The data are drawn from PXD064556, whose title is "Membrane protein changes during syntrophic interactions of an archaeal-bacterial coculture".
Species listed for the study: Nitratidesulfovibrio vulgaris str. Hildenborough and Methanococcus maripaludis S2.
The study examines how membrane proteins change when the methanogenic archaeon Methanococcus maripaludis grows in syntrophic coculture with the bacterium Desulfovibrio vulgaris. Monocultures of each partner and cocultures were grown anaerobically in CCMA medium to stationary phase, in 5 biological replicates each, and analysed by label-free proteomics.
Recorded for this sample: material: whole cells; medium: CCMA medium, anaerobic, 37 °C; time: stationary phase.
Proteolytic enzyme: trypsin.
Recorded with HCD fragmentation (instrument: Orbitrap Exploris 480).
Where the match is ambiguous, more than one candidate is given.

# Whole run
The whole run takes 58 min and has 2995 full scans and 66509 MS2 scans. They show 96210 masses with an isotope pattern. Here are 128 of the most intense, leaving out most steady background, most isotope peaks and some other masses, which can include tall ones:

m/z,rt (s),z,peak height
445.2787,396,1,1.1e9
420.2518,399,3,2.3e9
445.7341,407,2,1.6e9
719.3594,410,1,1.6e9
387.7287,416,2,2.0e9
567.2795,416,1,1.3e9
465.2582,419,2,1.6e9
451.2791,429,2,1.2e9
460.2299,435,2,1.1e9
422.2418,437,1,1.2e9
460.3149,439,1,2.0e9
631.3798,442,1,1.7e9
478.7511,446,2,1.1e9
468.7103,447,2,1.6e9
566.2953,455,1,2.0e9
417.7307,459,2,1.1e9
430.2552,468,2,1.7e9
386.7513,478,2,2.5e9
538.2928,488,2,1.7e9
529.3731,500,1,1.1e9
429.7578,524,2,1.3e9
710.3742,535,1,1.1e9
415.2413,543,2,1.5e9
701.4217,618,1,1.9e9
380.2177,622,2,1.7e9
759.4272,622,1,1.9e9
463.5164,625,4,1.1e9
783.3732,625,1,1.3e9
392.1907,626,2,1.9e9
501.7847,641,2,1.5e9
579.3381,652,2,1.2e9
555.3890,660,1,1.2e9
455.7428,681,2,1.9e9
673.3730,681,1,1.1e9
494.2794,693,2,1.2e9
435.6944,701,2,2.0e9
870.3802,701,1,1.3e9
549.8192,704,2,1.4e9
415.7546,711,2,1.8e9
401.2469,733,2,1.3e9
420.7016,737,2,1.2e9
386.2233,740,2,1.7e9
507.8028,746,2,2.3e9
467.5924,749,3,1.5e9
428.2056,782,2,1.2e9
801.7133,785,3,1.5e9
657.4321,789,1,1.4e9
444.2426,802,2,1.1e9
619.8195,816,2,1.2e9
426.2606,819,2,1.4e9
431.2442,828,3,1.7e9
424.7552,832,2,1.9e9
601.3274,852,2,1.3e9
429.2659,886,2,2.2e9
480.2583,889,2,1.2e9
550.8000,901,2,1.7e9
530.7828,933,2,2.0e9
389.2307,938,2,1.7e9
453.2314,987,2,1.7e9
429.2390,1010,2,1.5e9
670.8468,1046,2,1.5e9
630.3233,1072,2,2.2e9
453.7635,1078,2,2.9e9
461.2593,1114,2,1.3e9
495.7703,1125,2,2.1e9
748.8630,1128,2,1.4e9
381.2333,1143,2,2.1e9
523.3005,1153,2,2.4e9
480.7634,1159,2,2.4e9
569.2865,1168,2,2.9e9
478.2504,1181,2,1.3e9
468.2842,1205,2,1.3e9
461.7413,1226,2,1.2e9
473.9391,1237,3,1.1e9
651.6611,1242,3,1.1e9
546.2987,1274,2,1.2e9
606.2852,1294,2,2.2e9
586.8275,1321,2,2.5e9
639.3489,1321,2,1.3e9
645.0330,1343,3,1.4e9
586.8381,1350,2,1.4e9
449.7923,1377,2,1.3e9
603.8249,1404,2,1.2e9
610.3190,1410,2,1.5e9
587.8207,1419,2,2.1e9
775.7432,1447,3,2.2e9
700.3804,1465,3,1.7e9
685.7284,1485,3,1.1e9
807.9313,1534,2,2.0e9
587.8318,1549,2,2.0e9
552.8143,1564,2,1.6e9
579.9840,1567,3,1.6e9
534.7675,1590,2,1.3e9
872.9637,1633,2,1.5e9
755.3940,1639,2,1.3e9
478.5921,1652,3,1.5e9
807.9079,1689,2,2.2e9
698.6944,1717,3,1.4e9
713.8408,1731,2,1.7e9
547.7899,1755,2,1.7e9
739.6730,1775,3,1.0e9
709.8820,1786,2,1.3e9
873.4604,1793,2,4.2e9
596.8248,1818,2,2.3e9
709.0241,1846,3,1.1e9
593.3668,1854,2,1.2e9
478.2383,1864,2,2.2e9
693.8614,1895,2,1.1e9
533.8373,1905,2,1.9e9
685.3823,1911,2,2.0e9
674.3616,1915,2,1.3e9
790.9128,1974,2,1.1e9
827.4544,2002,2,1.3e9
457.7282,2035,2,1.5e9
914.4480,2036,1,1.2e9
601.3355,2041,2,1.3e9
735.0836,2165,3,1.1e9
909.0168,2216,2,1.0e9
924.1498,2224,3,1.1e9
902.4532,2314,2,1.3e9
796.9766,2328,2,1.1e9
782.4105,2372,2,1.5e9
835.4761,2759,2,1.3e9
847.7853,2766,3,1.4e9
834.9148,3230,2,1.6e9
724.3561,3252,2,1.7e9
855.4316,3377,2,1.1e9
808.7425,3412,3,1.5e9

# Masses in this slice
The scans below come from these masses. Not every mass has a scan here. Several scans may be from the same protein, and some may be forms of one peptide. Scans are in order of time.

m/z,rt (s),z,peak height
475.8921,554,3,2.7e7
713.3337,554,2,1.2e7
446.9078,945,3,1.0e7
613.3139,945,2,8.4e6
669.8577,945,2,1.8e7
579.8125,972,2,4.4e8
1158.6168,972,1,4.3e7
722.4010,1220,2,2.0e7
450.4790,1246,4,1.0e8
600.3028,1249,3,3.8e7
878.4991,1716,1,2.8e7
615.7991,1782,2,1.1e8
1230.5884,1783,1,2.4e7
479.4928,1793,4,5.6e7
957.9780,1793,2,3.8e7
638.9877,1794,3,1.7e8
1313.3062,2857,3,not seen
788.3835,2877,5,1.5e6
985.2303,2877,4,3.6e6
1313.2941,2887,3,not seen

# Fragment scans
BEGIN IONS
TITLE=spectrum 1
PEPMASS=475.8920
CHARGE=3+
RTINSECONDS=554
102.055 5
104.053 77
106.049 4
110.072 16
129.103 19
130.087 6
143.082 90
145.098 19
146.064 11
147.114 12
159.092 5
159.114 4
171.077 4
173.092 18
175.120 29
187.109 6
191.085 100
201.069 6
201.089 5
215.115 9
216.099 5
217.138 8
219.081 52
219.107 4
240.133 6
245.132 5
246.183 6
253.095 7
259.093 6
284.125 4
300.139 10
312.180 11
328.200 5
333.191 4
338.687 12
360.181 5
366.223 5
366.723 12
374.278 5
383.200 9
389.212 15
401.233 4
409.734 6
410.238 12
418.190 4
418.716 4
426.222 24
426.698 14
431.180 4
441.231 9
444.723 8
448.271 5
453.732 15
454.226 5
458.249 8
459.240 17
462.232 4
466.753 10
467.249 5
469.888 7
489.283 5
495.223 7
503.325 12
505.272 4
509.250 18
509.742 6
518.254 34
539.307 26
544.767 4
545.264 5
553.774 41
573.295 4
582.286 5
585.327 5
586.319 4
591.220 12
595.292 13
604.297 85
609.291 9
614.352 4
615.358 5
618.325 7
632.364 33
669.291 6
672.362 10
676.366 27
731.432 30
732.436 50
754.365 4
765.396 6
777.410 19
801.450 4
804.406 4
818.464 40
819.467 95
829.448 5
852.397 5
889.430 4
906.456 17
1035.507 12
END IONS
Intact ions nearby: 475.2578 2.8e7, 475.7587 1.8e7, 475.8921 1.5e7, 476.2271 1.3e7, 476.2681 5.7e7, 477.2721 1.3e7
Candidates, best first:
#1 SMTAEETHLNHR: very strong
From: Iron-sulfur cluster-binding protein (DVU_3033, Q726S3, Nitratidesulfovibrio vulgaris)
Matched peaks:
| m/z | ion |
|---|---|
| 175.120 | y1 |
| 312.180 | y2 |
| 426.222 | y3 |
| 539.307 | y4 |
| 676.366 | y5 |
| 338.687 | y5^2 |
| 777.410 | y6 |
| 389.212 | y6^2 |
| 906.456 | y7 |
| 453.732 | y7^2 |
| 1035.507 | y8 |
| 518.254 | y8^2 |
| 553.774 | y9^2 |
| 604.297 | y10^2 |
| 219.081 | b2 |
| 889.430 | y7-NH3 |
| 444.723 | y7-H2O^2 |
| 509.250 | y8-H2O^2 |
| 509.742 | y8-NH3^2 |
| 544.767 | y9-H2O^2 |
| 545.264 | y9-NH3^2 |
| 595.292 | y10-H2O^2 |
| 201.069 | b2-H2O |
| 191.085 | a2 |
| 469.888 | parent-H2O^3 |
| 145.098 | int TA-CO |
| 173.092 | int TA |
| 201.089 | int AE |
| 259.093 | int EE |
| 431.180 | int TAEE |
| 102.055 | imm(E) |
| 104.053 | imm(M) |
| 110.072 | imm(H) |
Probable second peptide in the scan: MSVEEKVK [z=2] - y1 147.114, y2 246.183, y3 374.278, y5 632.364, y6 731.432, y7 818.464

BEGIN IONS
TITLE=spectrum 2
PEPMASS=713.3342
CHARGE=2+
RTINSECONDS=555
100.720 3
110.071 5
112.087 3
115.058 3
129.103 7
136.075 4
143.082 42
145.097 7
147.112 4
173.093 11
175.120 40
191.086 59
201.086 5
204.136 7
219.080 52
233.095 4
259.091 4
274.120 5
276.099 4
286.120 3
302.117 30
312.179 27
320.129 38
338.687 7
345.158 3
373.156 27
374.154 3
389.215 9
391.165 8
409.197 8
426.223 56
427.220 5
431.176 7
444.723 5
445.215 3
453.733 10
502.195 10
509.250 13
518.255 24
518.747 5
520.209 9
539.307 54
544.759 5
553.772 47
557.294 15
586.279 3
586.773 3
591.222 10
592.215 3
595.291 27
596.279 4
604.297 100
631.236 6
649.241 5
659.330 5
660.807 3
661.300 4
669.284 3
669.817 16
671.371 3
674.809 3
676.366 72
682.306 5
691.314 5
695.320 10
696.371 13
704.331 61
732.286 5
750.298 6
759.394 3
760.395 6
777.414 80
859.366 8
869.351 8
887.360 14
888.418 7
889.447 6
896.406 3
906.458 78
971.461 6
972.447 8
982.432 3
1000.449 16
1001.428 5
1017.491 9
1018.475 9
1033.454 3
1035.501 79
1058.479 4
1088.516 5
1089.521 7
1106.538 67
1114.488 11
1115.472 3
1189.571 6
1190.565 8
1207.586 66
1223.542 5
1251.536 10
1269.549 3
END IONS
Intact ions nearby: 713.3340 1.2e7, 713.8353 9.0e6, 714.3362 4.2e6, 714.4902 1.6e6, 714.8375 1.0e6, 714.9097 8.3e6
Same neutral mass as scan 1, at another charge and at about the same time. The peaks in common include that scan's y6, y6^2, y7, y7^2, y8, y8^2, y9^2 and y10^2.
Candidates, best first:
#1 SMTAEETHLNHR: very strong
From: Iron-sulfur cluster-binding protein (DVU_3033, Q726S3, Nitratidesulfovibrio vulgaris)
Matched peaks:
| m/z | ion |
|---|---|
| 175.120 | y1 |
| 312.179 | y2 |
| 426.223 | y3 |
| 539.307 | y4 |
| 676.366 | y5 |
| 777.414 | y6 |
| 389.215 | y6^2 |
| 906.458 | y7 |
| 453.733 | y7^2 |
| 1035.501 | y8 |
| 518.255 | y8^2 |
| 1106.538 | y9 |
| 553.772 | y9^2 |
| 1207.586 | y10 |
| 604.297 | y10^2 |
| 669.817 | y11^2 |
| 219.080 | b2 |
| 320.129 | b3 |
| 391.165 | b4 |
| 520.209 | b5 |
| 750.298 | b7 |
| 887.360 | b8 |
| 1000.449 | b9 |
| 1114.488 | b10 |
| 1251.536 | b11 |
| 409.197 | y3-NH3 |
| 760.395 | y6-NH3 |
| 444.723 | y7-H2O^2 |
| 445.215 | y7-NH3^2 |
| 1017.491 | y8-H2O |
| 1018.475 | y8-NH3 |
| 509.250 | y8-H2O^2 |
| 1089.521 | y9-NH3 |
| 1189.571 | y10-H2O |
| 1190.565 | y10-NH3 |
| 595.291 | y10-H2O^2 |
| 660.807 | y11-H2O^2 |
| 661.300 | y11-NH3^2 |
| 302.117 | b3-H2O |
| 373.156 | b4-H2O |
| 502.195 | b5-H2O |
| 631.236 | b6-H2O |
| 732.286 | b7-H2O |
| 869.351 | b8-H2O |
| 982.432 | b9-H2O |
| 191.086 | a2 |
| 859.366 | a8 |
| 972.447 | a9 |
| 704.331 | parent-H2O^2 |
| 145.097 | int TA-CO |
| 173.093 | int TA |
| 201.086 | int AE |
| 233.095 | int MT |
| 431.176 | int TAEE |
| 110.071 | imm(H) |
| 112.087 | imm(R-NH3) |

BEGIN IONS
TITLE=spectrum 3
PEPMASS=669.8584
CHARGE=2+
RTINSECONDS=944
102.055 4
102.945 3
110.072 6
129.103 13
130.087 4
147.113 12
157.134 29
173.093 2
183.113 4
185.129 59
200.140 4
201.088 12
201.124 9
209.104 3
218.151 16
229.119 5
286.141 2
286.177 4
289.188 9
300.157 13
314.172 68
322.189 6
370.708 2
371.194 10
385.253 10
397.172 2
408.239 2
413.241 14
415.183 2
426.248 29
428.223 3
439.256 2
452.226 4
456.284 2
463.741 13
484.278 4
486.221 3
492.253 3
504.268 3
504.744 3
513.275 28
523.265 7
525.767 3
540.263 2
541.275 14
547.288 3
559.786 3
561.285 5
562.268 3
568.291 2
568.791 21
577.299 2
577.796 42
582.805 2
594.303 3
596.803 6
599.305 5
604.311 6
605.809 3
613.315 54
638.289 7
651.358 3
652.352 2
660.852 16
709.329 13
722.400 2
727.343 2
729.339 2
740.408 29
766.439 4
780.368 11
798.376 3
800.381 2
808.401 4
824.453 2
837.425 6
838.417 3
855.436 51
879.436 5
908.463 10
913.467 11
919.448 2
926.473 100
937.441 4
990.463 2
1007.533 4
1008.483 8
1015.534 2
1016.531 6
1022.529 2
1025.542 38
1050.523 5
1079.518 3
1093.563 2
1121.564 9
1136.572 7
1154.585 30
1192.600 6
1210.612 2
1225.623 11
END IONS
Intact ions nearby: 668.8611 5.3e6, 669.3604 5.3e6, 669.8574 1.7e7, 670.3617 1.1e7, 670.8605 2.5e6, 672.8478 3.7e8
Candidates, best first:
#1 IAEVADAKDHAAK: very strong
From: Iron-sulfur cluster-binding protein (DVU_3033, Q726S3, Nitratidesulfovibrio vulgaris)
Matched peaks:
| m/z | ion |
|---|---|
| 147.113 | y1 |
| 218.151 | y2 |
| 289.188 | y3 |
| 426.248 | y4 |
| 541.275 | y5 |
| 740.408 | y7 |
| 370.708 | y7^2 |
| 855.436 | y8 |
| 428.223 | y8^2 |
| 926.473 | y9 |
| 463.741 | y9^2 |
| 1025.542 | y10 |
| 513.275 | y10^2 |
| 1154.585 | y11 |
| 577.796 | y11^2 |
| 1225.623 | y12 |
| 613.315 | y12^2 |
| 185.129 | b2 |
| 314.172 | b3 |
| 413.241 | b4 |
| 484.278 | b5 |
| 599.305 | b6 |
| 913.467 | b9 |
| 1050.523 | b10 |
| 525.767 | b10^2 |
| 1121.564 | b11 |
| 561.285 | b11^2 |
| 1192.600 | b12 |
| 596.803 | b12^2 |
| 129.103 | y1-H2O |
| 130.087 | y1-NH3 |
| 200.140 | y2-H2O |
| 201.124 | y2-NH3 |
| 408.239 | y4-H2O |
| 523.265 | y5-H2O |
| 651.358 | y6-H2O |
| 722.400 | y7-H2O |
| 837.425 | y8-H2O |
| 838.417 | y8-NH3 |
| 908.463 | y9-H2O |
| 1007.533 | y10-H2O |
| 504.268 | y10-H2O^2 |
| 1136.572 | y11-H2O |
| 568.791 | y11-H2O^2 |
| 604.311 | y12-H2O^2 |
| 157.134 | a2 |
| 286.177 | a3 |
| 456.284 | a5 |
| 1022.529 | a10 |
| 1093.563 | a11 |
| 660.852 | parent-H2O^2 |
| 173.093 | int AE-CO |
| 201.088 | int AE |
| 209.104 | int HA |
| 229.119 | int EV |
| 286.141 | int VAD |
| 300.157 | int AEV |
| 371.194 | int AEVA |
| 415.183 | int EVAD |
| 452.226 | int AKDH |
| 102.055 | imm(E) |
| 110.072 | imm(H) |

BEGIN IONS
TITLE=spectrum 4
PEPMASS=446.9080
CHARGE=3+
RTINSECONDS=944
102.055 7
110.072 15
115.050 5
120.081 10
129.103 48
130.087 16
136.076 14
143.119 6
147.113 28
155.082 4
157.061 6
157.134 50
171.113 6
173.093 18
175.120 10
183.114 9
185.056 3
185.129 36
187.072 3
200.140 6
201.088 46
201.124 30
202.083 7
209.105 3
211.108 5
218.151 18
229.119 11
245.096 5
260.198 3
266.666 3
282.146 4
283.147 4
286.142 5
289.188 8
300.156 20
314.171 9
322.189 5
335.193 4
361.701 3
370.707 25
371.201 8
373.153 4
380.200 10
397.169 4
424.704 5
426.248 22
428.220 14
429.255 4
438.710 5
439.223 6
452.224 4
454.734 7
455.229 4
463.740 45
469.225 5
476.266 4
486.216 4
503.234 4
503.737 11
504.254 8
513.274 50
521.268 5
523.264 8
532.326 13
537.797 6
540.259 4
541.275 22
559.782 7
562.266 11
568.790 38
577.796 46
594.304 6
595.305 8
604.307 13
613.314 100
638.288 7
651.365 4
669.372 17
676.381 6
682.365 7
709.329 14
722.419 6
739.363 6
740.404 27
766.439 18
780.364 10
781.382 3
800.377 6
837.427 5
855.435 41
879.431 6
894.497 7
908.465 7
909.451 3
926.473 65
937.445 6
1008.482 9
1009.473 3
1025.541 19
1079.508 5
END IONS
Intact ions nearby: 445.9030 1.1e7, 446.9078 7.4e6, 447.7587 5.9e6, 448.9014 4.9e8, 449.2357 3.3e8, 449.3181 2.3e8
The same neutral mass as scan 3, in a different charge state and at about the same time. Recurring here: scan 3's y8, y8^2, y9, y9^2, y10, y10^2, y11^2 and y12^2.
Candidates, best first:
#1 IAEVADAKDHAAK: very strong
From: Iron-sulfur cluster-binding protein (DVU_3033, Q726S3, Nitratidesulfovibrio vulgaris)
Matched peaks:
| m/z | ion |
|---|---|
| 147.113 | y1 |
| 218.151 | y2 |
| 289.188 | y3 |
| 426.248 | y4 |
| 541.275 | y5 |
| 669.372 | y6 |
| 335.193 | y6^2 |
| 740.404 | y7 |
| 370.707 | y7^2 |
| 855.435 | y8 |
| 428.220 | y8^2 |
| 926.473 | y9 |
| 463.740 | y9^2 |
| 1025.541 | y10 |
| 513.274 | y10^2 |
| 577.796 | y11^2 |
| 613.314 | y12^2 |
| 185.129 | b2 |
| 314.171 | b3 |
| 129.103 | y1-H2O |
| 130.087 | y1-NH3 |
| 200.140 | y2-H2O |
| 201.124 | y2-NH3 |
| 523.264 | y5-H2O |
| 651.365 | y6-H2O |
| 361.701 | y7-H2O^2 |
| 837.427 | y8-H2O |
| 908.465 | y9-H2O |
| 909.451 | y9-NH3 |
| 454.734 | y9-H2O^2 |
| 455.229 | y9-NH3^2 |
| 568.790 | y11-H2O^2 |
| 604.307 | y12-H2O^2 |
| 157.134 | a2 |
| 143.119 | int VA-CO |
| 171.113 | int VA |
| 173.093 | int AE-CO |
| 187.072 | int AD |
| 201.088 | int AE |
| 209.105 | int HA |
| 211.108 | int EV-H2O |
| 229.119 | int EV |
| 282.146 | int AEV-H2O |
| 286.142 | int VAD |
| 300.156 | int AEV |
| 452.224 | int AKDH |
| 102.055 | imm(E) |
| 110.072 | imm(H) |

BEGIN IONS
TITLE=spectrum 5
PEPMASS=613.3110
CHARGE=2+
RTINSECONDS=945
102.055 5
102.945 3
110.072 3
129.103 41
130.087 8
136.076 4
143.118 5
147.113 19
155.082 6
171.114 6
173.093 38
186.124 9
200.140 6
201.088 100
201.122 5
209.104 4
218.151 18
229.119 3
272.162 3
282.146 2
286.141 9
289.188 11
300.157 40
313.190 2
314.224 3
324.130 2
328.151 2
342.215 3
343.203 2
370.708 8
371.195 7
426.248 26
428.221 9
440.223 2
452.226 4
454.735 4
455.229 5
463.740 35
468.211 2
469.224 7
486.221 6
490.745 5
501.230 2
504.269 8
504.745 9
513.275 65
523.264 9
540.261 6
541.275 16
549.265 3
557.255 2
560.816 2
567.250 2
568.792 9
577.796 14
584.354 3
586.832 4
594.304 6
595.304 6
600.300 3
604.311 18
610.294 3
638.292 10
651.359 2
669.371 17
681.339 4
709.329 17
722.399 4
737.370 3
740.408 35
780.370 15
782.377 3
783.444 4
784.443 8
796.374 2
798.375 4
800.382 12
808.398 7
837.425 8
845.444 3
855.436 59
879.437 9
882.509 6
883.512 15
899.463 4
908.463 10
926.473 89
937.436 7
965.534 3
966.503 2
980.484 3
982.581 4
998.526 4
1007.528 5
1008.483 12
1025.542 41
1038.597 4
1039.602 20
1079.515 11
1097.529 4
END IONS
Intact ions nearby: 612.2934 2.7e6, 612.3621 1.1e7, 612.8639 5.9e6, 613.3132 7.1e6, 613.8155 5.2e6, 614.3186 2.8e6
Relative to scan 4, this peptide measures about 113.09 Da lighter. The two peak together, so the shorter may have broken off the longer in the ion source. Recurring here: that scan's y7^2, y8, y8^2, y9, y9^2, y10, y10^2 and y11^2.
Candidates, best first:
#1 AEVADAKDHAAK: very strong
From: Iron-sulfur cluster-binding protein (DVU_3033, Q726S3, Nitratidesulfovibrio vulgaris)
Matched peaks:
| m/z | ion |
|---|---|
| 147.113 | y1 |
| 218.151 | y2 |
| 289.188 | y3 |
| 426.248 | y4 |
| 541.275 | y5 |
| 669.371 | y6 |
| 740.408 | y7 |
| 370.708 | y7^2 |
| 855.436 | y8 |
| 428.221 | y8^2 |
| 926.473 | y9 |
| 463.740 | y9^2 |
| 1025.542 | y10 |
| 513.275 | y10^2 |
| 577.796 | y11^2 |
| 201.088 | b2 |
| 300.157 | b3 |
| 371.195 | b4 |
| 486.221 | b5 |
| 557.255 | b6 |
| 800.382 | b8 |
| 937.436 | b9 |
| 469.224 | b9^2 |
| 1008.483 | b10 |
| 504.745 | b10^2 |
| 1079.515 | b11 |
| 540.261 | b11^2 |
| 129.103 | y1-H2O |
| 130.087 | y1-NH3 |
| 200.140 | y2-H2O |
| 201.122 | y2-NH3 |
| 523.264 | y5-H2O |
| 651.359 | y6-H2O |
| 722.399 | y7-H2O |
| 837.425 | y8-H2O |
| 908.463 | y9-H2O |
| 454.735 | y9-H2O^2 |
| 455.229 | y9-NH3^2 |
| 1007.528 | y10-H2O |
| 504.269 | y10-H2O^2 |
| 568.792 | y11-H2O^2 |
| 282.146 | b3-H2O |
| 468.211 | b5-H2O |
| 782.377 | b8-H2O |
| 173.093 | a2 |
| 272.162 | a3 |
| 980.484 | a10 |
| 604.311 | parent-H2O^2 |
| 143.118 | int VA-CO |
| 171.114 | int VA |
| 209.104 | int HA |
| 229.119 | int EV |
| 286.141 | int VAD |
| 324.130 | int DHA |
| 452.226 | int AKDH |
| 102.055 | imm(E) |
| 110.072 | imm(H) |

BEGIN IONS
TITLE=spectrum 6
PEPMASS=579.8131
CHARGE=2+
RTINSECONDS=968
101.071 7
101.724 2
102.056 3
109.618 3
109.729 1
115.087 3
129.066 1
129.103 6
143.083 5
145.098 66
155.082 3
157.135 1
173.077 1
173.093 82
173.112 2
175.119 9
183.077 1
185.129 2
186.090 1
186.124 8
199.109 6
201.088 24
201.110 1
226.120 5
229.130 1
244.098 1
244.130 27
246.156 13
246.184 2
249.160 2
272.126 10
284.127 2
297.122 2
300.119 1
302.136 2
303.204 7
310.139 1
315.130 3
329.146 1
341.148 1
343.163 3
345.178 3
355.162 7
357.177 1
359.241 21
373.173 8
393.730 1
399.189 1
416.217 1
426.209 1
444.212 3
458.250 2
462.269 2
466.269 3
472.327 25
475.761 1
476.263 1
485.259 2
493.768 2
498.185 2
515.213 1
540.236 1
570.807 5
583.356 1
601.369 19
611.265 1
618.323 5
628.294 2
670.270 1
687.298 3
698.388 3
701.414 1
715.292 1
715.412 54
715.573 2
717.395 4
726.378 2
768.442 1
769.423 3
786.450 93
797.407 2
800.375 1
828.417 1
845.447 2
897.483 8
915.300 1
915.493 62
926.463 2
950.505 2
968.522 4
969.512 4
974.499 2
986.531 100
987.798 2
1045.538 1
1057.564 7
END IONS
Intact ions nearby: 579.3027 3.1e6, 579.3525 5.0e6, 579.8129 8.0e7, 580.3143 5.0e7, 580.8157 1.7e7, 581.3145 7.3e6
Candidates, best first:
#1 TAAEANEIIAR: very strong
From: Iron-sulfur cluster-binding protein (DVU_3033, Q726S3, Nitratidesulfovibrio vulgaris)
Matched peaks:
| m/z | ion |
|---|---|
| 175.119 | y1 |
| 246.156 | y2 |
| 359.241 | y3 |
| 472.327 | y4 |
| 601.369 | y5 |
| 715.412 | y6 |
| 786.450 | y7 |
| 393.730 | y7^2 |
| 915.493 | y8 |
| 458.250 | y8^2 |
| 986.531 | y9 |
| 493.768 | y9^2 |
| 1057.564 | y10 |
| 173.093 | b2 |
| 244.130 | b3 |
| 373.173 | b4 |
| 444.212 | b5 |
| 687.298 | b7 |
| 800.375 | b8 |
| 229.130 | y2-NH3 |
| 583.356 | y5-H2O |
| 698.388 | y6-NH3 |
| 768.442 | y7-H2O |
| 769.423 | y7-NH3 |
| 897.483 | y8-H2O |
| 968.522 | y9-H2O |
| 969.512 | y9-NH3 |
| 485.259 | y9-NH3^2 |
| 155.082 | b2-H2O |
| 226.120 | b3-H2O |
| 355.162 | b4-H2O |
| 670.270 | b7-NH3 |
| 145.098 | a2 |
| 345.178 | a4 |
| 416.217 | a5 |
| 570.807 | parent-H2O^2 |
| 115.087 | int AA-CO |
| 143.083 | int AA |
| 157.135 | int IA-CO |
| 183.077 | int AE-H2O |
| 185.129 | int IA |
| 201.088 | int AE |
| 272.126 | int AAE |
| 297.122 | int EAN-H2O |
| 315.130 | int EAN |
| 343.163 | int AAEA |
| 357.177 | int NEI |
| 102.056 | imm(E) |

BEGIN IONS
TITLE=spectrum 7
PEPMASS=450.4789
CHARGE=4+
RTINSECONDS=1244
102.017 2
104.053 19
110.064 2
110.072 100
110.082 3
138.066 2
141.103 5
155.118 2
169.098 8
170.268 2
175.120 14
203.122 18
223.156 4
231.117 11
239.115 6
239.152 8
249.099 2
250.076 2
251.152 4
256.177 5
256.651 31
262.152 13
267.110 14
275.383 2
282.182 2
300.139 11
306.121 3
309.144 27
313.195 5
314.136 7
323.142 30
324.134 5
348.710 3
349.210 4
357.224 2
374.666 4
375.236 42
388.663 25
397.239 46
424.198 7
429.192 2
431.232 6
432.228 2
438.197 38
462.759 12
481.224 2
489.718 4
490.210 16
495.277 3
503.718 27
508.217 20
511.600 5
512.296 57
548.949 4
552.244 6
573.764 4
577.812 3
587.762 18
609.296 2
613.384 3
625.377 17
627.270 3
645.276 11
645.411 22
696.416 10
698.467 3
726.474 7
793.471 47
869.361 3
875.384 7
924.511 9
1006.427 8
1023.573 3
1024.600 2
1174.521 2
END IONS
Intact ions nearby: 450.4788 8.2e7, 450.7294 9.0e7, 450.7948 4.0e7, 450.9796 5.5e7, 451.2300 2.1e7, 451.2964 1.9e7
Candidates, best first:
#1 HEGPSHMVMPAIHLSR: very strong
From: Iron-sulfur cluster-binding protein (DVU_3033, Q726S3, Nitratidesulfovibrio vulgaris)
Matched peaks:
| m/z | ion |
|---|---|
| 175.120 | y1 |
| 262.152 | y2 |
| 375.236 | y3 |
| 512.296 | y4 |
| 256.651 | y4^2 |
| 625.377 | y5 |
| 313.195 | y5^2 |
| 696.416 | y6 |
| 348.710 | y6^2 |
| 793.471 | y7 |
| 397.239 | y7^2 |
| 924.511 | y8 |
| 462.759 | y8^2 |
| 1023.573 | y9 |
| 577.812 | y10^2 |
| 431.232 | y11^3 |
| 511.600 | y14^3 |
| 267.110 | b2 |
| 324.134 | b3 |
| 508.217 | b5 |
| 645.276 | b6 |
| 323.142 | b6^2 |
| 388.663 | b7^2 |
| 875.384 | b8 |
| 438.197 | b8^2 |
| 1006.427 | b9 |
| 503.718 | b9^2 |
| 552.244 | b10^2 |
| 1174.521 | b11 |
| 587.762 | b11^2 |
| 357.224 | y3-H2O |
| 249.099 | b2-H2O |
| 306.121 | b3-H2O |
| 490.210 | b5-H2O |
| 627.270 | b6-H2O |
| 314.136 | b6-H2O^2 |
| 429.192 | b8-H2O^2 |
| 239.115 | a2 |
| 141.103 | int PA-CO |
| 169.098 | int PA |
| 203.122 | int MV-CO |
| 223.156 | int IH-CO |
| 231.117 | int MV |
| 251.152 | int IH |
| 282.182 | int PAI |
| 300.139 | int MPA |
| 104.053 | imm(M) |
| 110.072 | imm(H) |

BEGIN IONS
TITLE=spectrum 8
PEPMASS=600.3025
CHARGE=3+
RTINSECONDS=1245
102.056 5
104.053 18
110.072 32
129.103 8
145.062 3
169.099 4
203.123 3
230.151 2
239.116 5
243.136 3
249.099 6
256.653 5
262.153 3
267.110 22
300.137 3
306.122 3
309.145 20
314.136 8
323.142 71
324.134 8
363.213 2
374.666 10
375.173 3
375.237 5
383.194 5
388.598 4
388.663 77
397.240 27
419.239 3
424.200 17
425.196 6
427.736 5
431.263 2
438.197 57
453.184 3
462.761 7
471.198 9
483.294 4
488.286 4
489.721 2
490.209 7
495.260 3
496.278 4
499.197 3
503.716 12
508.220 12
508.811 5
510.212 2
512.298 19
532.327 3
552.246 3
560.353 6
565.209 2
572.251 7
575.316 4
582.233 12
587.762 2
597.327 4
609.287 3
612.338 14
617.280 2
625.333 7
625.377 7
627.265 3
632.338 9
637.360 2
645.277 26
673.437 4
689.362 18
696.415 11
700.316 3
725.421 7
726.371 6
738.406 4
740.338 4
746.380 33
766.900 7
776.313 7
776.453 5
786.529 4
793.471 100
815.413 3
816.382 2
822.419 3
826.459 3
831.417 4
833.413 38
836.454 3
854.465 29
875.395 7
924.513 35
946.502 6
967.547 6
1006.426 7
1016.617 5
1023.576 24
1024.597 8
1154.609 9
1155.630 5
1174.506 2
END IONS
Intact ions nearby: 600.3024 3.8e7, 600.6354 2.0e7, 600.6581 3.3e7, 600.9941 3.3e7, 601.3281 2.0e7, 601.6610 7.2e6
Same neutral mass as scan 7, at another charge and at about the same time. The peaks in common include that scan's y4^2, y5, y6, y7, y7^2, y8, y8^2 and y9.
Candidates, best first:
#1 HEGPSHMVMPAIHLSR: very strong
From: Iron-sulfur cluster-binding protein (DVU_3033, Q726S3, Nitratidesulfovibrio vulgaris)
Matched peaks:
| m/z | ion |
|---|---|
| 262.153 | y2 |
| 375.237 | y3 |
| 512.298 | y4 |
| 256.653 | y4^2 |
| 625.377 | y5 |
| 696.415 | y6 |
| 793.471 | y7 |
| 397.240 | y7^2 |
| 924.513 | y8 |
| 462.761 | y8^2 |
| 1023.576 | y9 |
| 1154.609 | y10 |
| 766.900 | y14^2 |
| 831.417 | y15^2 |
| 267.110 | b2 |
| 324.134 | b3 |
| 508.220 | b5 |
| 645.277 | b6 |
| 323.142 | b6^2 |
| 776.313 | b7 |
| 388.663 | b7^2 |
| 875.395 | b8 |
| 438.197 | b8^2 |
| 1006.426 | b9 |
| 503.716 | b9^2 |
| 552.246 | b10^2 |
| 1174.506 | b11 |
| 587.762 | b11^2 |
| 776.453 | y7-NH3 |
| 822.419 | y15-H2O^2 |
| 249.099 | b2-H2O |
| 306.122 | b3-H2O |
| 490.209 | b5-H2O |
| 627.265 | b6-H2O |
| 314.136 | b6-H2O^2 |
| 239.116 | a2 |
| 617.280 | a6 |
| 169.099 | int PA |
| 300.137 | int MPA |
| 419.239 | int PAIH |
| 532.327 | int PAIHL |
| 102.056 | imm(E) |
| 104.053 | imm(M) |
| 110.072 | imm(H) |
Probable second peptide in the scan: KTPGVEIEISGGGSGNGIK [z=3] - b2 230.151, y4 431.263, b5 483.294, y5 488.286, y6 575.316, b6 612.338, y7 632.338, y8 689.362, b7 725.421, y9 746.380, y10 833.413, b8 854.465, y11 946.502, b9 967.547

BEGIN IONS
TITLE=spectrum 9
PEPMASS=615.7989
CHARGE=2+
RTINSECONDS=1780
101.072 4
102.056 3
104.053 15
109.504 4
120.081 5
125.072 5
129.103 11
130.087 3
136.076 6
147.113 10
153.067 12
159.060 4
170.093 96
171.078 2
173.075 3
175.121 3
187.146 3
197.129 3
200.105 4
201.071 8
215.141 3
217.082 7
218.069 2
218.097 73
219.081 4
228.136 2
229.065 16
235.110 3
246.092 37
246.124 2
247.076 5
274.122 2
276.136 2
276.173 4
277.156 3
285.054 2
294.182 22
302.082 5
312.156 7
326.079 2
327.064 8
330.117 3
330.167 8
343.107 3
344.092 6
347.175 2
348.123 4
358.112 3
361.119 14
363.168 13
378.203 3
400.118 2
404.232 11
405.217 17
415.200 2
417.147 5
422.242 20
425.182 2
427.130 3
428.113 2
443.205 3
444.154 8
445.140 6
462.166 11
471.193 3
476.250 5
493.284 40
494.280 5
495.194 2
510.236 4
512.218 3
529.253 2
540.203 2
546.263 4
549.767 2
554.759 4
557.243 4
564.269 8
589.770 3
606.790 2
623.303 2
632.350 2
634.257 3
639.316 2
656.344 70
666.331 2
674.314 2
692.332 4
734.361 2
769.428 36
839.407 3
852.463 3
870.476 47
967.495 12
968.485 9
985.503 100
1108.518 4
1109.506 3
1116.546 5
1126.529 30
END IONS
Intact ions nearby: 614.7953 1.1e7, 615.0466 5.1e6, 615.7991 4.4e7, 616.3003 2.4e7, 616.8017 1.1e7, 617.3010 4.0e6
Candidates, best first:
#1 NMDTLYAQFK: very strong
From: Iron-sulfur cluster-binding protein (DVU_3033, Q726S3, Nitratidesulfovibrio vulgaris)
Matched peaks:
| m/z | ion |
|---|---|
| 147.113 | y1 |
| 294.182 | y2 |
| 422.242 | y3 |
| 493.284 | y4 |
| 656.344 | y5 |
| 769.428 | y6 |
| 870.476 | y7 |
| 985.503 | y8 |
| 1116.546 | y9 |
| 246.092 | b2 |
| 361.119 | b3 |
| 462.166 | b4 |
| 129.103 | y1-H2O |
| 130.087 | y1-NH3 |
| 276.173 | y2-H2O |
| 277.156 | y2-NH3 |
| 404.232 | y3-H2O |
| 405.217 | y3-NH3 |
| 476.250 | y4-NH3 |
| 639.316 | y5-NH3 |
| 852.463 | y7-H2O |
| 967.495 | y8-H2O |
| 968.485 | y8-NH3 |
| 549.767 | y9-H2O^2 |
| 229.065 | b2-NH3 |
| 343.107 | b3-H2O |
| 344.092 | b3-NH3 |
| 444.154 | b4-H2O |
| 445.140 | b4-NH3 |
| 557.243 | b5-H2O |
| 218.097 | a2 |
| 606.790 | parent-H2O^2 |
| 187.146 | int TL-CO |
| 197.129 | int TL-H2O |
| 200.105 | int AQ |
| 215.141 | int TL |
| 217.082 | int DT |
| 219.081 | int MD-CO |
| 235.110 | int YA |
| 247.076 | int MD |
| 276.136 | int QF |
| 312.156 | int DTL-H2O |
| 330.167 | int DTL |
| 347.175 | int AQF |
| 348.123 | int MDT |
| 363.168 | int YAQ |
| 378.203 | int TLY |
| 510.236 | int YAQF |
| 101.072 | imm(Q) |
| 104.053 | imm(M) |
| 120.081 | imm(F) |
| 136.076 | imm(Y) |

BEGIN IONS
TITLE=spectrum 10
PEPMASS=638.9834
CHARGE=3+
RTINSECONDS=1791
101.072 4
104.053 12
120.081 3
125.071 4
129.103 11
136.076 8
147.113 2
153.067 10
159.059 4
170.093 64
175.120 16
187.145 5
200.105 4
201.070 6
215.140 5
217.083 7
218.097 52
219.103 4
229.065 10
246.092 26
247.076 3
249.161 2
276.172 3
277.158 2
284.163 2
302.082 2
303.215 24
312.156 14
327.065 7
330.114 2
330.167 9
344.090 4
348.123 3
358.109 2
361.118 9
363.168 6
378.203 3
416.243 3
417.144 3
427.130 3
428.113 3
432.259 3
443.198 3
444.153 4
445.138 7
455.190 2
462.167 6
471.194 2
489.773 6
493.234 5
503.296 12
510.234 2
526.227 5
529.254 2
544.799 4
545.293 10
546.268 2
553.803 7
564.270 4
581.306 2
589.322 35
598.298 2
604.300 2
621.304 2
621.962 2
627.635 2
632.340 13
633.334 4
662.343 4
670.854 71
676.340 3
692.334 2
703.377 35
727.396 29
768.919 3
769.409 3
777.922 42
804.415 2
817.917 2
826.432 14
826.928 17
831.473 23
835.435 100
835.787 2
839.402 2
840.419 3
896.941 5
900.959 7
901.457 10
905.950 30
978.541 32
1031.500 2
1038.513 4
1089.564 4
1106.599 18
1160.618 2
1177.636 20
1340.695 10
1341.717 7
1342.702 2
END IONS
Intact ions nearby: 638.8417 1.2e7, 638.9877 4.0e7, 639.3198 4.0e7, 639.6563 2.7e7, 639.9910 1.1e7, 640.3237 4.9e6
Relative to scan 9, the neutral mass is about 684.35 Da heavier. Shared peaks include that scan's b2, b3 and b4. Moved by the same mass: scan 9's y1 to 831.473 (y7 here), y2 to 978.541 (y8 here), y3 to 1106.599 (y9 here), y4 to 1177.636 (y10 here), y5 to 1340.695 (y11 here).
Candidates, best first:
#1 NMDTLYAQFKAEAEKR: strong
From: Iron-sulfur cluster-binding protein (DVU_3033, Q726S3, Nitratidesulfovibrio vulgaris)
Matched peaks:
| m/z | ion |
|---|---|
| 175.120 | y1 |
| 303.215 | y2 |
| 432.259 | y3 |
| 503.296 | y4 |
| 632.340 | y5 |
| 703.377 | y6 |
| 831.473 | y7 |
| 416.243 | y7^2 |
| 978.541 | y8 |
| 489.773 | y8^2 |
| 1106.599 | y9 |
| 553.803 | y9^2 |
| 1177.636 | y10 |
| 589.322 | y10^2 |
| 1340.695 | y11 |
| 670.854 | y11^2 |
| 727.396 | y12^2 |
| 777.922 | y13^2 |
| 835.435 | y14^2 |
| 900.959 | y15^2 |
| 246.092 | b2 |
| 361.118 | b3 |
| 462.167 | b4 |
| 1089.564 | y9-NH3 |
| 544.799 | y9-H2O^2 |
| 545.293 | y9-NH3^2 |
| 1160.618 | y10-NH3 |
| 662.343 | y11-NH3^2 |
| 768.919 | y13-H2O^2 |
| 769.409 | y13-NH3^2 |
| 826.432 | y14-H2O^2 |
| 826.928 | y14-NH3^2 |
| 229.065 | b2-NH3 |
| 344.090 | b3-NH3 |
| 444.153 | b4-H2O |
| 445.138 | b4-NH3 |
| 218.097 | a2 |
| 187.145 | int TL-CO |
| 200.105 | int AQ |
| 215.140 | int TL |
| 217.083 | int DT |
| 247.076 | int MD |
| 249.161 | int LY-CO |
| 276.172 | int FK |
| 277.158 | int LY |
| 312.156 | int DTL-H2O |
| 330.114 | int MDT-H2O |
| 330.167 | int DTL |
| 348.123 | int MDT |
| 363.168 | int YAQ |
| 378.203 | int TLY |
| 493.234 | int DTLY |
| 510.234 | int YAQF |
| 101.072 | imm(Q) |
| 104.053 | imm(M) |
| 120.081 | imm(F) |
| 136.076 | imm(Y) |
| 901.457 | y15^2+i |

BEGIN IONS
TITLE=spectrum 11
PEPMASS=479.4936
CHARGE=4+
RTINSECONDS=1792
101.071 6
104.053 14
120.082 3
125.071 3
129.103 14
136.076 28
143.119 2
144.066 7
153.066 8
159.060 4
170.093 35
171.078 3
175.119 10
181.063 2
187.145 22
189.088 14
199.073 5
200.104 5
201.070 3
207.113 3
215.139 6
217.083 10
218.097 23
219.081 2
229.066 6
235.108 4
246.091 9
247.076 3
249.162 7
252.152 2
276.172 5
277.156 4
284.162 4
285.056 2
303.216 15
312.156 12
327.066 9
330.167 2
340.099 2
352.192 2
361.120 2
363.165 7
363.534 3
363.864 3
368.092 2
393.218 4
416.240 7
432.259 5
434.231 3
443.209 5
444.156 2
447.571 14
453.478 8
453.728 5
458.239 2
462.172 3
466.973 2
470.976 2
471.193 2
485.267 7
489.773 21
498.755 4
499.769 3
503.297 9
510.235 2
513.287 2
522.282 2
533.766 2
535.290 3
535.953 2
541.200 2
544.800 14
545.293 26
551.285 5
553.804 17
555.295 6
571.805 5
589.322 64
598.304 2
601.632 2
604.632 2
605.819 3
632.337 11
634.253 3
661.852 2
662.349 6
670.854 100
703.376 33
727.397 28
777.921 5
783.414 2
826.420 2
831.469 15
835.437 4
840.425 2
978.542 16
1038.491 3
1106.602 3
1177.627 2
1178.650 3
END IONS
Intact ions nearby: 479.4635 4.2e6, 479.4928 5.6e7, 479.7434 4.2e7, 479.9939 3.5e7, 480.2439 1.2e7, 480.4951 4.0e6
The same neutral mass as scan 10, in a different charge state and at about the same time. Recurring here: that scan's y9, y9^2, y10, y10^2, y11^2, y12^2, y13^2 and y14^2.
Candidates, best first:
#1 NMDTLYAQFKAEAEKR: very strong
From: Iron-sulfur cluster-binding protein (DVU_3033, Q726S3, Nitratidesulfovibrio vulgaris)
Matched peaks:
| m/z | ion |
|---|---|
| 175.119 | y1 |
| 303.216 | y2 |
| 432.259 | y3 |
| 503.297 | y4 |
| 252.152 | y4^2 |
| 632.337 | y5 |
| 703.376 | y6 |
| 352.192 | y6^2 |
| 831.469 | y7 |
| 416.240 | y7^2 |
| 978.542 | y8 |
| 489.773 | y8^2 |
| 1106.602 | y9 |
| 553.804 | y9^2 |
| 1177.627 | y10 |
| 589.322 | y10^2 |
| 393.218 | y10^3 |
| 670.854 | y11^2 |
| 447.571 | y11^3 |
| 727.397 | y12^2 |
| 485.267 | y12^3 |
| 777.921 | y13^2 |
| 835.437 | y14^2 |
| 246.091 | b2 |
| 361.120 | b3 |
| 462.172 | b4 |
| 544.800 | y9-H2O^2 |
| 545.293 | y9-NH3^2 |
| 661.852 | y11-H2O^2 |
| 229.066 | b2-NH3 |
| 444.156 | b4-H2O |
| 218.097 | a2 |
| 187.145 | int TL-CO |
| 189.088 | int DT-CO |
| 199.073 | int DT-H2O |
| 200.104 | int AQ |
| 207.113 | int YA-CO |
| 215.139 | int TL |
| 217.083 | int DT |
| 219.081 | int MD-CO |
| 235.108 | int YA |
| 247.076 | int MD |
| 249.162 | int LY-CO |
| 276.172 | int FK |
| 277.156 | int LY |
| 312.156 | int DTL-H2O |
| 330.167 | int DTL |
| 363.165 | int YAQ |
| 510.235 | int YAQF |
| 101.071 | imm(Q) |
| 104.053 | imm(M) |
| 120.082 | imm(F) |
| 136.076 | imm(Y) |

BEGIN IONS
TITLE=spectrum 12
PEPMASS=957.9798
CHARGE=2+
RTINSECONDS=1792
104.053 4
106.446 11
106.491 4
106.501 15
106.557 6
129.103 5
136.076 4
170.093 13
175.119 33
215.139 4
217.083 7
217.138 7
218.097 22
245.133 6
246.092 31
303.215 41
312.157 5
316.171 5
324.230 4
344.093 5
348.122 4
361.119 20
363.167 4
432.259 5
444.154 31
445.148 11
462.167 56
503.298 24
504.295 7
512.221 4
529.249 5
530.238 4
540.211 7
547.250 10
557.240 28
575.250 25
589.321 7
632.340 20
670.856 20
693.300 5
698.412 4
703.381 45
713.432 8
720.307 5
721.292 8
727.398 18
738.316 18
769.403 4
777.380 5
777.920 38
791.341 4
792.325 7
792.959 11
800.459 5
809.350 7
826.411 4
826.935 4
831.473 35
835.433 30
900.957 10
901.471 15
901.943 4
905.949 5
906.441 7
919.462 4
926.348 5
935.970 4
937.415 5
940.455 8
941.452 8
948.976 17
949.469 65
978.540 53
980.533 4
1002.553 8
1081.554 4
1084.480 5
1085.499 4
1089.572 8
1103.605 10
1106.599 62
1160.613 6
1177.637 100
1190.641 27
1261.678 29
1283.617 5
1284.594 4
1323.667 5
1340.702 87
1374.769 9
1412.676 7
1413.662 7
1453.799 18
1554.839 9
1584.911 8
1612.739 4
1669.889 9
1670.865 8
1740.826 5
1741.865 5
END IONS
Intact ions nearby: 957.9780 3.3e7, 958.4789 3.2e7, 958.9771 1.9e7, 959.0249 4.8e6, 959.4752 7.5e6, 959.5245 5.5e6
Same neutral mass as scan 11, in a different charge state and at about the same time. Shared peaks include that scan's y8, y9, y10, y10^2, y11^2, y12^2, y13^2 and y14^2.
Candidates, best first:
#1 NMDTLYAQFKAEAEKR: very strong
From: Iron-sulfur cluster-binding protein (DVU_3033, Q726S3, Nitratidesulfovibrio vulgaris)
Matched peaks:
| m/z | ion |
|---|---|
| 175.119 | y1 |
| 303.215 | y2 |
| 432.259 | y3 |
| 503.298 | y4 |
| 632.340 | y5 |
| 703.381 | y6 |
| 831.473 | y7 |
| 978.540 | y8 |
| 1106.599 | y9 |
| 1177.637 | y10 |
| 589.321 | y10^2 |
| 1340.702 | y11 |
| 670.856 | y11^2 |
| 1453.799 | y12 |
| 727.398 | y12^2 |
| 1554.839 | y13 |
| 777.920 | y13^2 |
| 835.433 | y14^2 |
| 900.957 | y15^2 |
| 246.092 | b2 |
| 361.119 | b3 |
| 462.167 | b4 |
| 575.250 | b5 |
| 738.316 | b6 |
| 809.350 | b7 |
| 937.415 | b8 |
| 1084.480 | b9 |
| 1283.617 | b11 |
| 1612.739 | b14 |
| 1740.826 | b15 |
| 1089.572 | y9-NH3 |
| 1160.613 | y10-NH3 |
| 1323.667 | y11-NH3 |
| 769.403 | y13-NH3^2 |
| 344.093 | b3-NH3 |
| 444.154 | b4-H2O |
| 557.240 | b5-H2O |
| 720.307 | b6-H2O |
| 721.292 | b6-NH3 |
| 791.341 | b7-H2O |
| 792.325 | b7-NH3 |
| 218.097 | a2 |
| 948.976 | parent-H2O^2 |
| 949.469 | parent-NH3^2 |
| 215.139 | int TL |
| 217.083 | int DT |
| 348.122 | int MDT |
| 363.167 | int YAQ |
| 104.053 | imm(M) |
| 136.076 | imm(Y) |

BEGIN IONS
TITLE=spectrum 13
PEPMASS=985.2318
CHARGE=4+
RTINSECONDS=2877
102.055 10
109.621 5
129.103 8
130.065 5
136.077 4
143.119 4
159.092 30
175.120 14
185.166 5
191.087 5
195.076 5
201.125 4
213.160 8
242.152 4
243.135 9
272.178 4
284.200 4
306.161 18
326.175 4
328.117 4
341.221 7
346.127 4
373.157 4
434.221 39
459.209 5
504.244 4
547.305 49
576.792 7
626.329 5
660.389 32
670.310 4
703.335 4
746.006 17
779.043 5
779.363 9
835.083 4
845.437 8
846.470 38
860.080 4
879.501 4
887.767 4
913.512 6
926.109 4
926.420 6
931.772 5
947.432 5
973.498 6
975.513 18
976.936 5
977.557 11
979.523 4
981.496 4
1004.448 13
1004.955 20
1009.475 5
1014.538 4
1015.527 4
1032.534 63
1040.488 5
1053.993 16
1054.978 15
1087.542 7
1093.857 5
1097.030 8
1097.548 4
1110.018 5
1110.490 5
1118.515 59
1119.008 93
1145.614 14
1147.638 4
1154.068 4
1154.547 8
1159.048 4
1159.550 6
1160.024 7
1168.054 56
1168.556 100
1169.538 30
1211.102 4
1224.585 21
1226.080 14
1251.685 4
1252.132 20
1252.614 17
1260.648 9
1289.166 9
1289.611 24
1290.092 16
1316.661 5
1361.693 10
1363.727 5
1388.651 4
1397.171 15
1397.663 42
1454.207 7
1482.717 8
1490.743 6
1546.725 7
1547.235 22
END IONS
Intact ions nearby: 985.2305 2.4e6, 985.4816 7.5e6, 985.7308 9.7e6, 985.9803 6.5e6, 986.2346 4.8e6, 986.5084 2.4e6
Candidates, best first:
#1 SMTAEETHLNHRLEEDNVEVIETDLGEWIIQMR: very strong
From: Iron-sulfur cluster-binding protein (DVU_3033, Q726S3, Nitratidesulfovibrio vulgaris)
Matched peaks:
| m/z | ion |
|---|---|
| 175.120 | y1 |
| 306.161 | y2 |
| 434.221 | y3 |
| 547.305 | y4 |
| 660.389 | y5 |
| 846.470 | y6 |
| 975.513 | y7 |
| 1032.534 | y8 |
| 1145.614 | y9 |
| 1260.648 | y10 |
| 1361.693 | y11 |
| 1490.743 | y12 |
| 947.432 | b16^2 |
| 1004.448 | b17^2 |
| 1053.993 | b18^2 |
| 1118.515 | b19^2 |
| 746.006 | b19^3 |
| 1224.585 | b21^2 |
| 931.772 | b24^3 |
| 1546.725 | b27^2 |
| 373.157 | b4-H2O |
| 1159.048 | b20-H2O^2 |
| 191.087 | a2 |
| 185.166 | int VI-CO |
| 213.160 | int VI |
| 242.152 | int IQ |
| 243.135 | int LE |
| 328.117 | int ETD-H2O |
| 346.127 | int ETD |
| 459.209 | int IETD |
| 102.055 | imm(E) |
| 159.092 | imm(W) |
| 1004.955 | b17^2+i |
| 1119.008 | b19^2+i |
| 1159.550 | b20-H2O^2+i |
| 1547.235 | b27^2+i |

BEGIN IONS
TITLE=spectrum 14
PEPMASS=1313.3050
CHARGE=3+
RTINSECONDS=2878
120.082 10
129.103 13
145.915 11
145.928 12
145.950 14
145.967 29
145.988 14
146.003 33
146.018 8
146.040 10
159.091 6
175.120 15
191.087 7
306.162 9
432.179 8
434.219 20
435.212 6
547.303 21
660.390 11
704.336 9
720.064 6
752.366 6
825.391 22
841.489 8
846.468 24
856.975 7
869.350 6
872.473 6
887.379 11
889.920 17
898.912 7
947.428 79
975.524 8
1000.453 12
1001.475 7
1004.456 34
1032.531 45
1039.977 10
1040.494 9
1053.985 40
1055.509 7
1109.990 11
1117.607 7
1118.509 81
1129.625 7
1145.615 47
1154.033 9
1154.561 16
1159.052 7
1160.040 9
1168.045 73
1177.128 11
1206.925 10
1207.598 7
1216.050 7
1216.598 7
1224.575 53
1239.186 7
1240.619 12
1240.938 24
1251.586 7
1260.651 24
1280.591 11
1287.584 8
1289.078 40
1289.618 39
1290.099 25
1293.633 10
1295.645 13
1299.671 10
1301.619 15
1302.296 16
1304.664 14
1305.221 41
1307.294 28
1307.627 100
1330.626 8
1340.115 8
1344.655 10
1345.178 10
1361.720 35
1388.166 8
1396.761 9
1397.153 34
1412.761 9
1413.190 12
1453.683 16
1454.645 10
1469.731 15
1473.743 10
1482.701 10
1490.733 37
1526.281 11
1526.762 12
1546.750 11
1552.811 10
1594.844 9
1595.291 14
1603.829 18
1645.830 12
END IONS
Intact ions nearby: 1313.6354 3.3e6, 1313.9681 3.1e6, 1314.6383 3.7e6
Same neutral mass as scan 13, at another charge and at about the same time. The peaks in common include scan 13's y5, y6, y7, y8, y9, y10, y11 and y12.
Candidates, best first:
#1 SMTAEETHLNHRLEEDNVEVIETDLGEWIIQMR: very strong
From: Iron-sulfur cluster-binding protein (DVU_3033, Q726S3, Nitratidesulfovibrio vulgaris)
Matched peaks:
| m/z | ion |
|---|---|
| 175.120 | y1 |
| 306.162 | y2 |
| 434.219 | y3 |
| 547.303 | y4 |
| 660.390 | y5 |
| 846.468 | y6 |
| 975.524 | y7 |
| 1032.531 | y8 |
| 1145.615 | y9 |
| 1260.651 | y10 |
| 1361.720 | y11 |
| 1490.733 | y12 |
| 1603.829 | y13 |
| 1469.731 | y24^2 |
| 1526.281 | y25^2 |
| 1206.925 | y30^3 |
| 1240.619 | y31^3 |
| 887.379 | b8 |
| 1000.453 | b9 |
| 704.336 | b12^2 |
| 825.391 | b14^2 |
| 889.920 | b15^2 |
| 947.428 | b16^2 |
| 1004.456 | b17^2 |
| 1053.985 | b18^2 |
| 1118.509 | b19^2 |
| 1168.045 | b20^2 |
| 1224.575 | b21^2 |
| 1289.078 | b22^2 |
| 1397.153 | b24^2 |
| 1453.683 | b25^2 |
| 1546.750 | b27^2 |
| 1344.655 | y11-NH3 |
| 1473.743 | y12-NH3 |
| 869.350 | b8-H2O |
| 752.366 | b13-NH3^2 |
| 1109.990 | b19-NH3^2 |
| 1159.052 | b20-H2O^2 |
| 1216.050 | b21-NH3^2 |
| 1280.591 | b22-NH3^2 |
| 1330.626 | b23-H2O^2 |
| 1388.166 | b24-H2O^2 |
| 191.087 | a2 |
| 1307.294 | parent-H2O^3 |
| 1307.627 | parent-NH3^3 |
| 159.091 | imm(W) |

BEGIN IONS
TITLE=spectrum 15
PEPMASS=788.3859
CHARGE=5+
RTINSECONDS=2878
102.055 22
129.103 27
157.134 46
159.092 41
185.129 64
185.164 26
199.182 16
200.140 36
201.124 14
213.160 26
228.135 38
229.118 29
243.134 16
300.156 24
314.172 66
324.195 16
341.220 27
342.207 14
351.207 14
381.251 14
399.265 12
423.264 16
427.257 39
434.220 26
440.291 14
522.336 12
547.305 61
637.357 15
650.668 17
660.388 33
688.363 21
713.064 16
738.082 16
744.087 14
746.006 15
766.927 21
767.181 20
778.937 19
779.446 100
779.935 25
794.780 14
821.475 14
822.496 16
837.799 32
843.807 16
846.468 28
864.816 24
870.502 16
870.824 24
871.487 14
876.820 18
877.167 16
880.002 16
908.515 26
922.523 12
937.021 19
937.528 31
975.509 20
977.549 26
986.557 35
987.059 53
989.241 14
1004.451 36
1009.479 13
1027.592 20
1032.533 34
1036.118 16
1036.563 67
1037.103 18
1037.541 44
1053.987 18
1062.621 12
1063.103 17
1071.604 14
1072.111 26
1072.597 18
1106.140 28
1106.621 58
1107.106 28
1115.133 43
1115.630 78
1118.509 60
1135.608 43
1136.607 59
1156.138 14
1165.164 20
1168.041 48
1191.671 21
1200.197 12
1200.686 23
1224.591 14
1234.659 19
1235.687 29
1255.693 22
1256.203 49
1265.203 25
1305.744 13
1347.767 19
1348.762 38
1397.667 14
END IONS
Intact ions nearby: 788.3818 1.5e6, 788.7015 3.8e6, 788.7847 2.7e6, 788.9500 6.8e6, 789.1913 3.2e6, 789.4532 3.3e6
The same neutral mass as scan 14, in a different charge state and at about the same time. Recurring here: scan 14's b20^2, b21^2, y3, y4, y5, y6, y7 and y8.
Candidates, best first:
#1 SMTAEETHLNHRLEEDNVEVIETDLGEWIIQMR: strong
From: Iron-sulfur cluster-binding protein (DVU_3033, Q726S3, Nitratidesulfovibrio vulgaris)
Matched peaks:
| m/z | ion |
|---|---|
| 434.220 | y3 |
| 547.305 | y4 |
| 660.388 | y5 |
| 846.468 | y6 |
| 975.509 | y7 |
| 1032.533 | y8 |
| 1004.451 | b17^2 |
| 1053.987 | b18^2 |
| 1118.509 | b19^2 |
| 746.006 | b19^3 |
| 1168.041 | b20^2 |
| 1224.591 | b21^2 |
| 102.055 | imm(E) |
| 159.092 | imm(W) |

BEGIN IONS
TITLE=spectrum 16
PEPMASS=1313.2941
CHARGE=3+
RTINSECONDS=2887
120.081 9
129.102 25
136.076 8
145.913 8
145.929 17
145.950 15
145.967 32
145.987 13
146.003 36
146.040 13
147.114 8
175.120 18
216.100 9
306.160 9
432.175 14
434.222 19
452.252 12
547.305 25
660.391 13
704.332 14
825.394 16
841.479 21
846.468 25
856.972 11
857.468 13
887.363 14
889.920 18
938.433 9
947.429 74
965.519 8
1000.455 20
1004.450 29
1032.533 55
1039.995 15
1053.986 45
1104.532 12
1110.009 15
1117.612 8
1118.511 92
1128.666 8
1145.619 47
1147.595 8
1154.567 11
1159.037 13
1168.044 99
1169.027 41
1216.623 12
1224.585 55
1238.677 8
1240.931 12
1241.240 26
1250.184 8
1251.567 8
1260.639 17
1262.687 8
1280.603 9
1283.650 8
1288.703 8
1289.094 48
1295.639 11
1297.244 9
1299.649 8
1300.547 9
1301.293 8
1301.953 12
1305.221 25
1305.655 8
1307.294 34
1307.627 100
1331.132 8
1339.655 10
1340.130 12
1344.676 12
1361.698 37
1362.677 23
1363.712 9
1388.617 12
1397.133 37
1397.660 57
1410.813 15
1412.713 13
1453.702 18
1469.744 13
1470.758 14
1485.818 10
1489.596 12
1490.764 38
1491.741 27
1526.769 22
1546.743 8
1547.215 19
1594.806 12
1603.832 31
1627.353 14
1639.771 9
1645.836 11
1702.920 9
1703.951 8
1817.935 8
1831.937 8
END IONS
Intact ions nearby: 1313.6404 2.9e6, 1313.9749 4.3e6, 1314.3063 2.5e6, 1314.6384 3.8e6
Same neutral mass as scan 15, at another charge and at about the same time. Recurring here: scan 15's b19^2, b20^2, b21^2, y3, y4, y5, y6 and y8.
Candidates, best first:
#1 SMTAEETHLNHRLEEDNVEVIETDLGEWIIQMR: strong
From: Iron-sulfur cluster-binding protein (DVU_3033, Q726S3, Nitratidesulfovibrio vulgaris)
Matched peaks:
| m/z | ion |
|---|---|
| 175.120 | y1 |
| 306.160 | y2 |
| 434.222 | y3 |
| 547.305 | y4 |
| 660.391 | y5 |
| 846.468 | y6 |
| 1032.533 | y8 |
| 1145.619 | y9 |
| 1260.639 | y10 |
| 1361.698 | y11 |
| 1603.832 | y13 |
| 1831.937 | y15 |
| 1412.713 | y23^2 |
| 1469.744 | y24^2 |
| 1594.806 | y26^2 |
| 887.363 | b8 |
| 1000.455 | b9 |
| 1251.567 | b11 |
| 704.332 | b12^2 |
| 825.394 | b14^2 |
| 889.920 | b15^2 |
| 947.429 | b16^2 |
| 1004.450 | b17^2 |
| 1053.986 | b18^2 |
| 1118.511 | b19^2 |
| 1168.044 | b20^2 |
| 1224.585 | b21^2 |
| 1289.094 | b22^2 |
| 1397.133 | b24^2 |
| 1453.702 | b25^2 |
| 1639.771 | b28^2 |
| 1344.676 | y11-NH3 |
| 938.433 | b16-H2O^2 |
| 1110.009 | b19-NH3^2 |
| 1159.037 | b20-H2O^2 |
| 1280.603 | b22-NH3^2 |
| 1331.132 | b23-NH3^2 |
| 1388.617 | b24-NH3^2 |
| 1307.294 | parent-H2O^3 |
| 1307.627 | parent-NH3^3 |

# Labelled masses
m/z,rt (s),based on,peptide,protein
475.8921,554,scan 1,SMTAEETHLNHR,Iron-sulfur cluster-binding protein (Q726S3)
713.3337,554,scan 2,SMTAEETHLNHR,Iron-sulfur cluster-binding protein (Q726S3)
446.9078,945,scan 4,IAEVADAKDHAAK,Iron-sulfur cluster-binding protein (Q726S3)
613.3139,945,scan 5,AEVADAKDHAAK,Iron-sulfur cluster-binding protein (Q726S3)
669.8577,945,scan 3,IAEVADAKDHAAK,Iron-sulfur cluster-binding protein (Q726S3)
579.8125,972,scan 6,TAAEANEIIAR,Iron-sulfur cluster-binding protein (Q726S3)
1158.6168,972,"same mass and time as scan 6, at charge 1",TAAEANEIIAR,Iron-sulfur cluster-binding protein (Q726S3)
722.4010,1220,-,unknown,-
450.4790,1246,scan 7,HEGPSHMVMPAIHLSR,Iron-sulfur cluster-binding protein (Q726S3)
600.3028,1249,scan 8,HEGPSHMVMPAIHLSR,Iron-sulfur cluster-binding protein (Q726S3)
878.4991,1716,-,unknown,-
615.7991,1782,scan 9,NMDTLYAQFK,Iron-sulfur cluster-binding protein (Q726S3)
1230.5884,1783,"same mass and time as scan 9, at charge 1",NMDTLYAQFK,Iron-sulfur cluster-binding protein (Q726S3)
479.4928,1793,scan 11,NMDTLYAQFKAEAEKR,Iron-sulfur cluster-binding protein (Q726S3)
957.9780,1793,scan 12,NMDTLYAQFKAEAEKR,Iron-sulfur cluster-binding protein (Q726S3)
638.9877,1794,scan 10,NMDTLYAQFKAEAEKR,Iron-sulfur cluster-binding protein (Q726S3)
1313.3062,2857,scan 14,SMTAEETHLNHRLEEDNVEVIETDLGEWIIQMR,Iron-sulfur cluster-binding protein (Q726S3)
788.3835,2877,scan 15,SMTAEETHLNHRLEEDNVEVIETDLGEWIIQMR,Iron-sulfur cluster-binding protein (Q726S3)
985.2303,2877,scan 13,SMTAEETHLNHRLEEDNVEVIETDLGEWIIQMR,Iron-sulfur cluster-binding protein (Q726S3)
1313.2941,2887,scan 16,SMTAEETHLNHRLEEDNVEVIETDLGEWIIQMR,Iron-sulfur cluster-binding protein (Q726S3)

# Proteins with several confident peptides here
- Scans 1, 2, 3, 4, 5, 6, 7, 8, 9, 10, 11, 12, 13, 14, 15 and 16: 8 peptides of Iron-sulfur cluster-binding protein (DVU_3033, Q726S3, Nitratidesulfovibrio vulgaris). These scans cover residues 51-79, 88-98 and 113-161 of its 717 residues.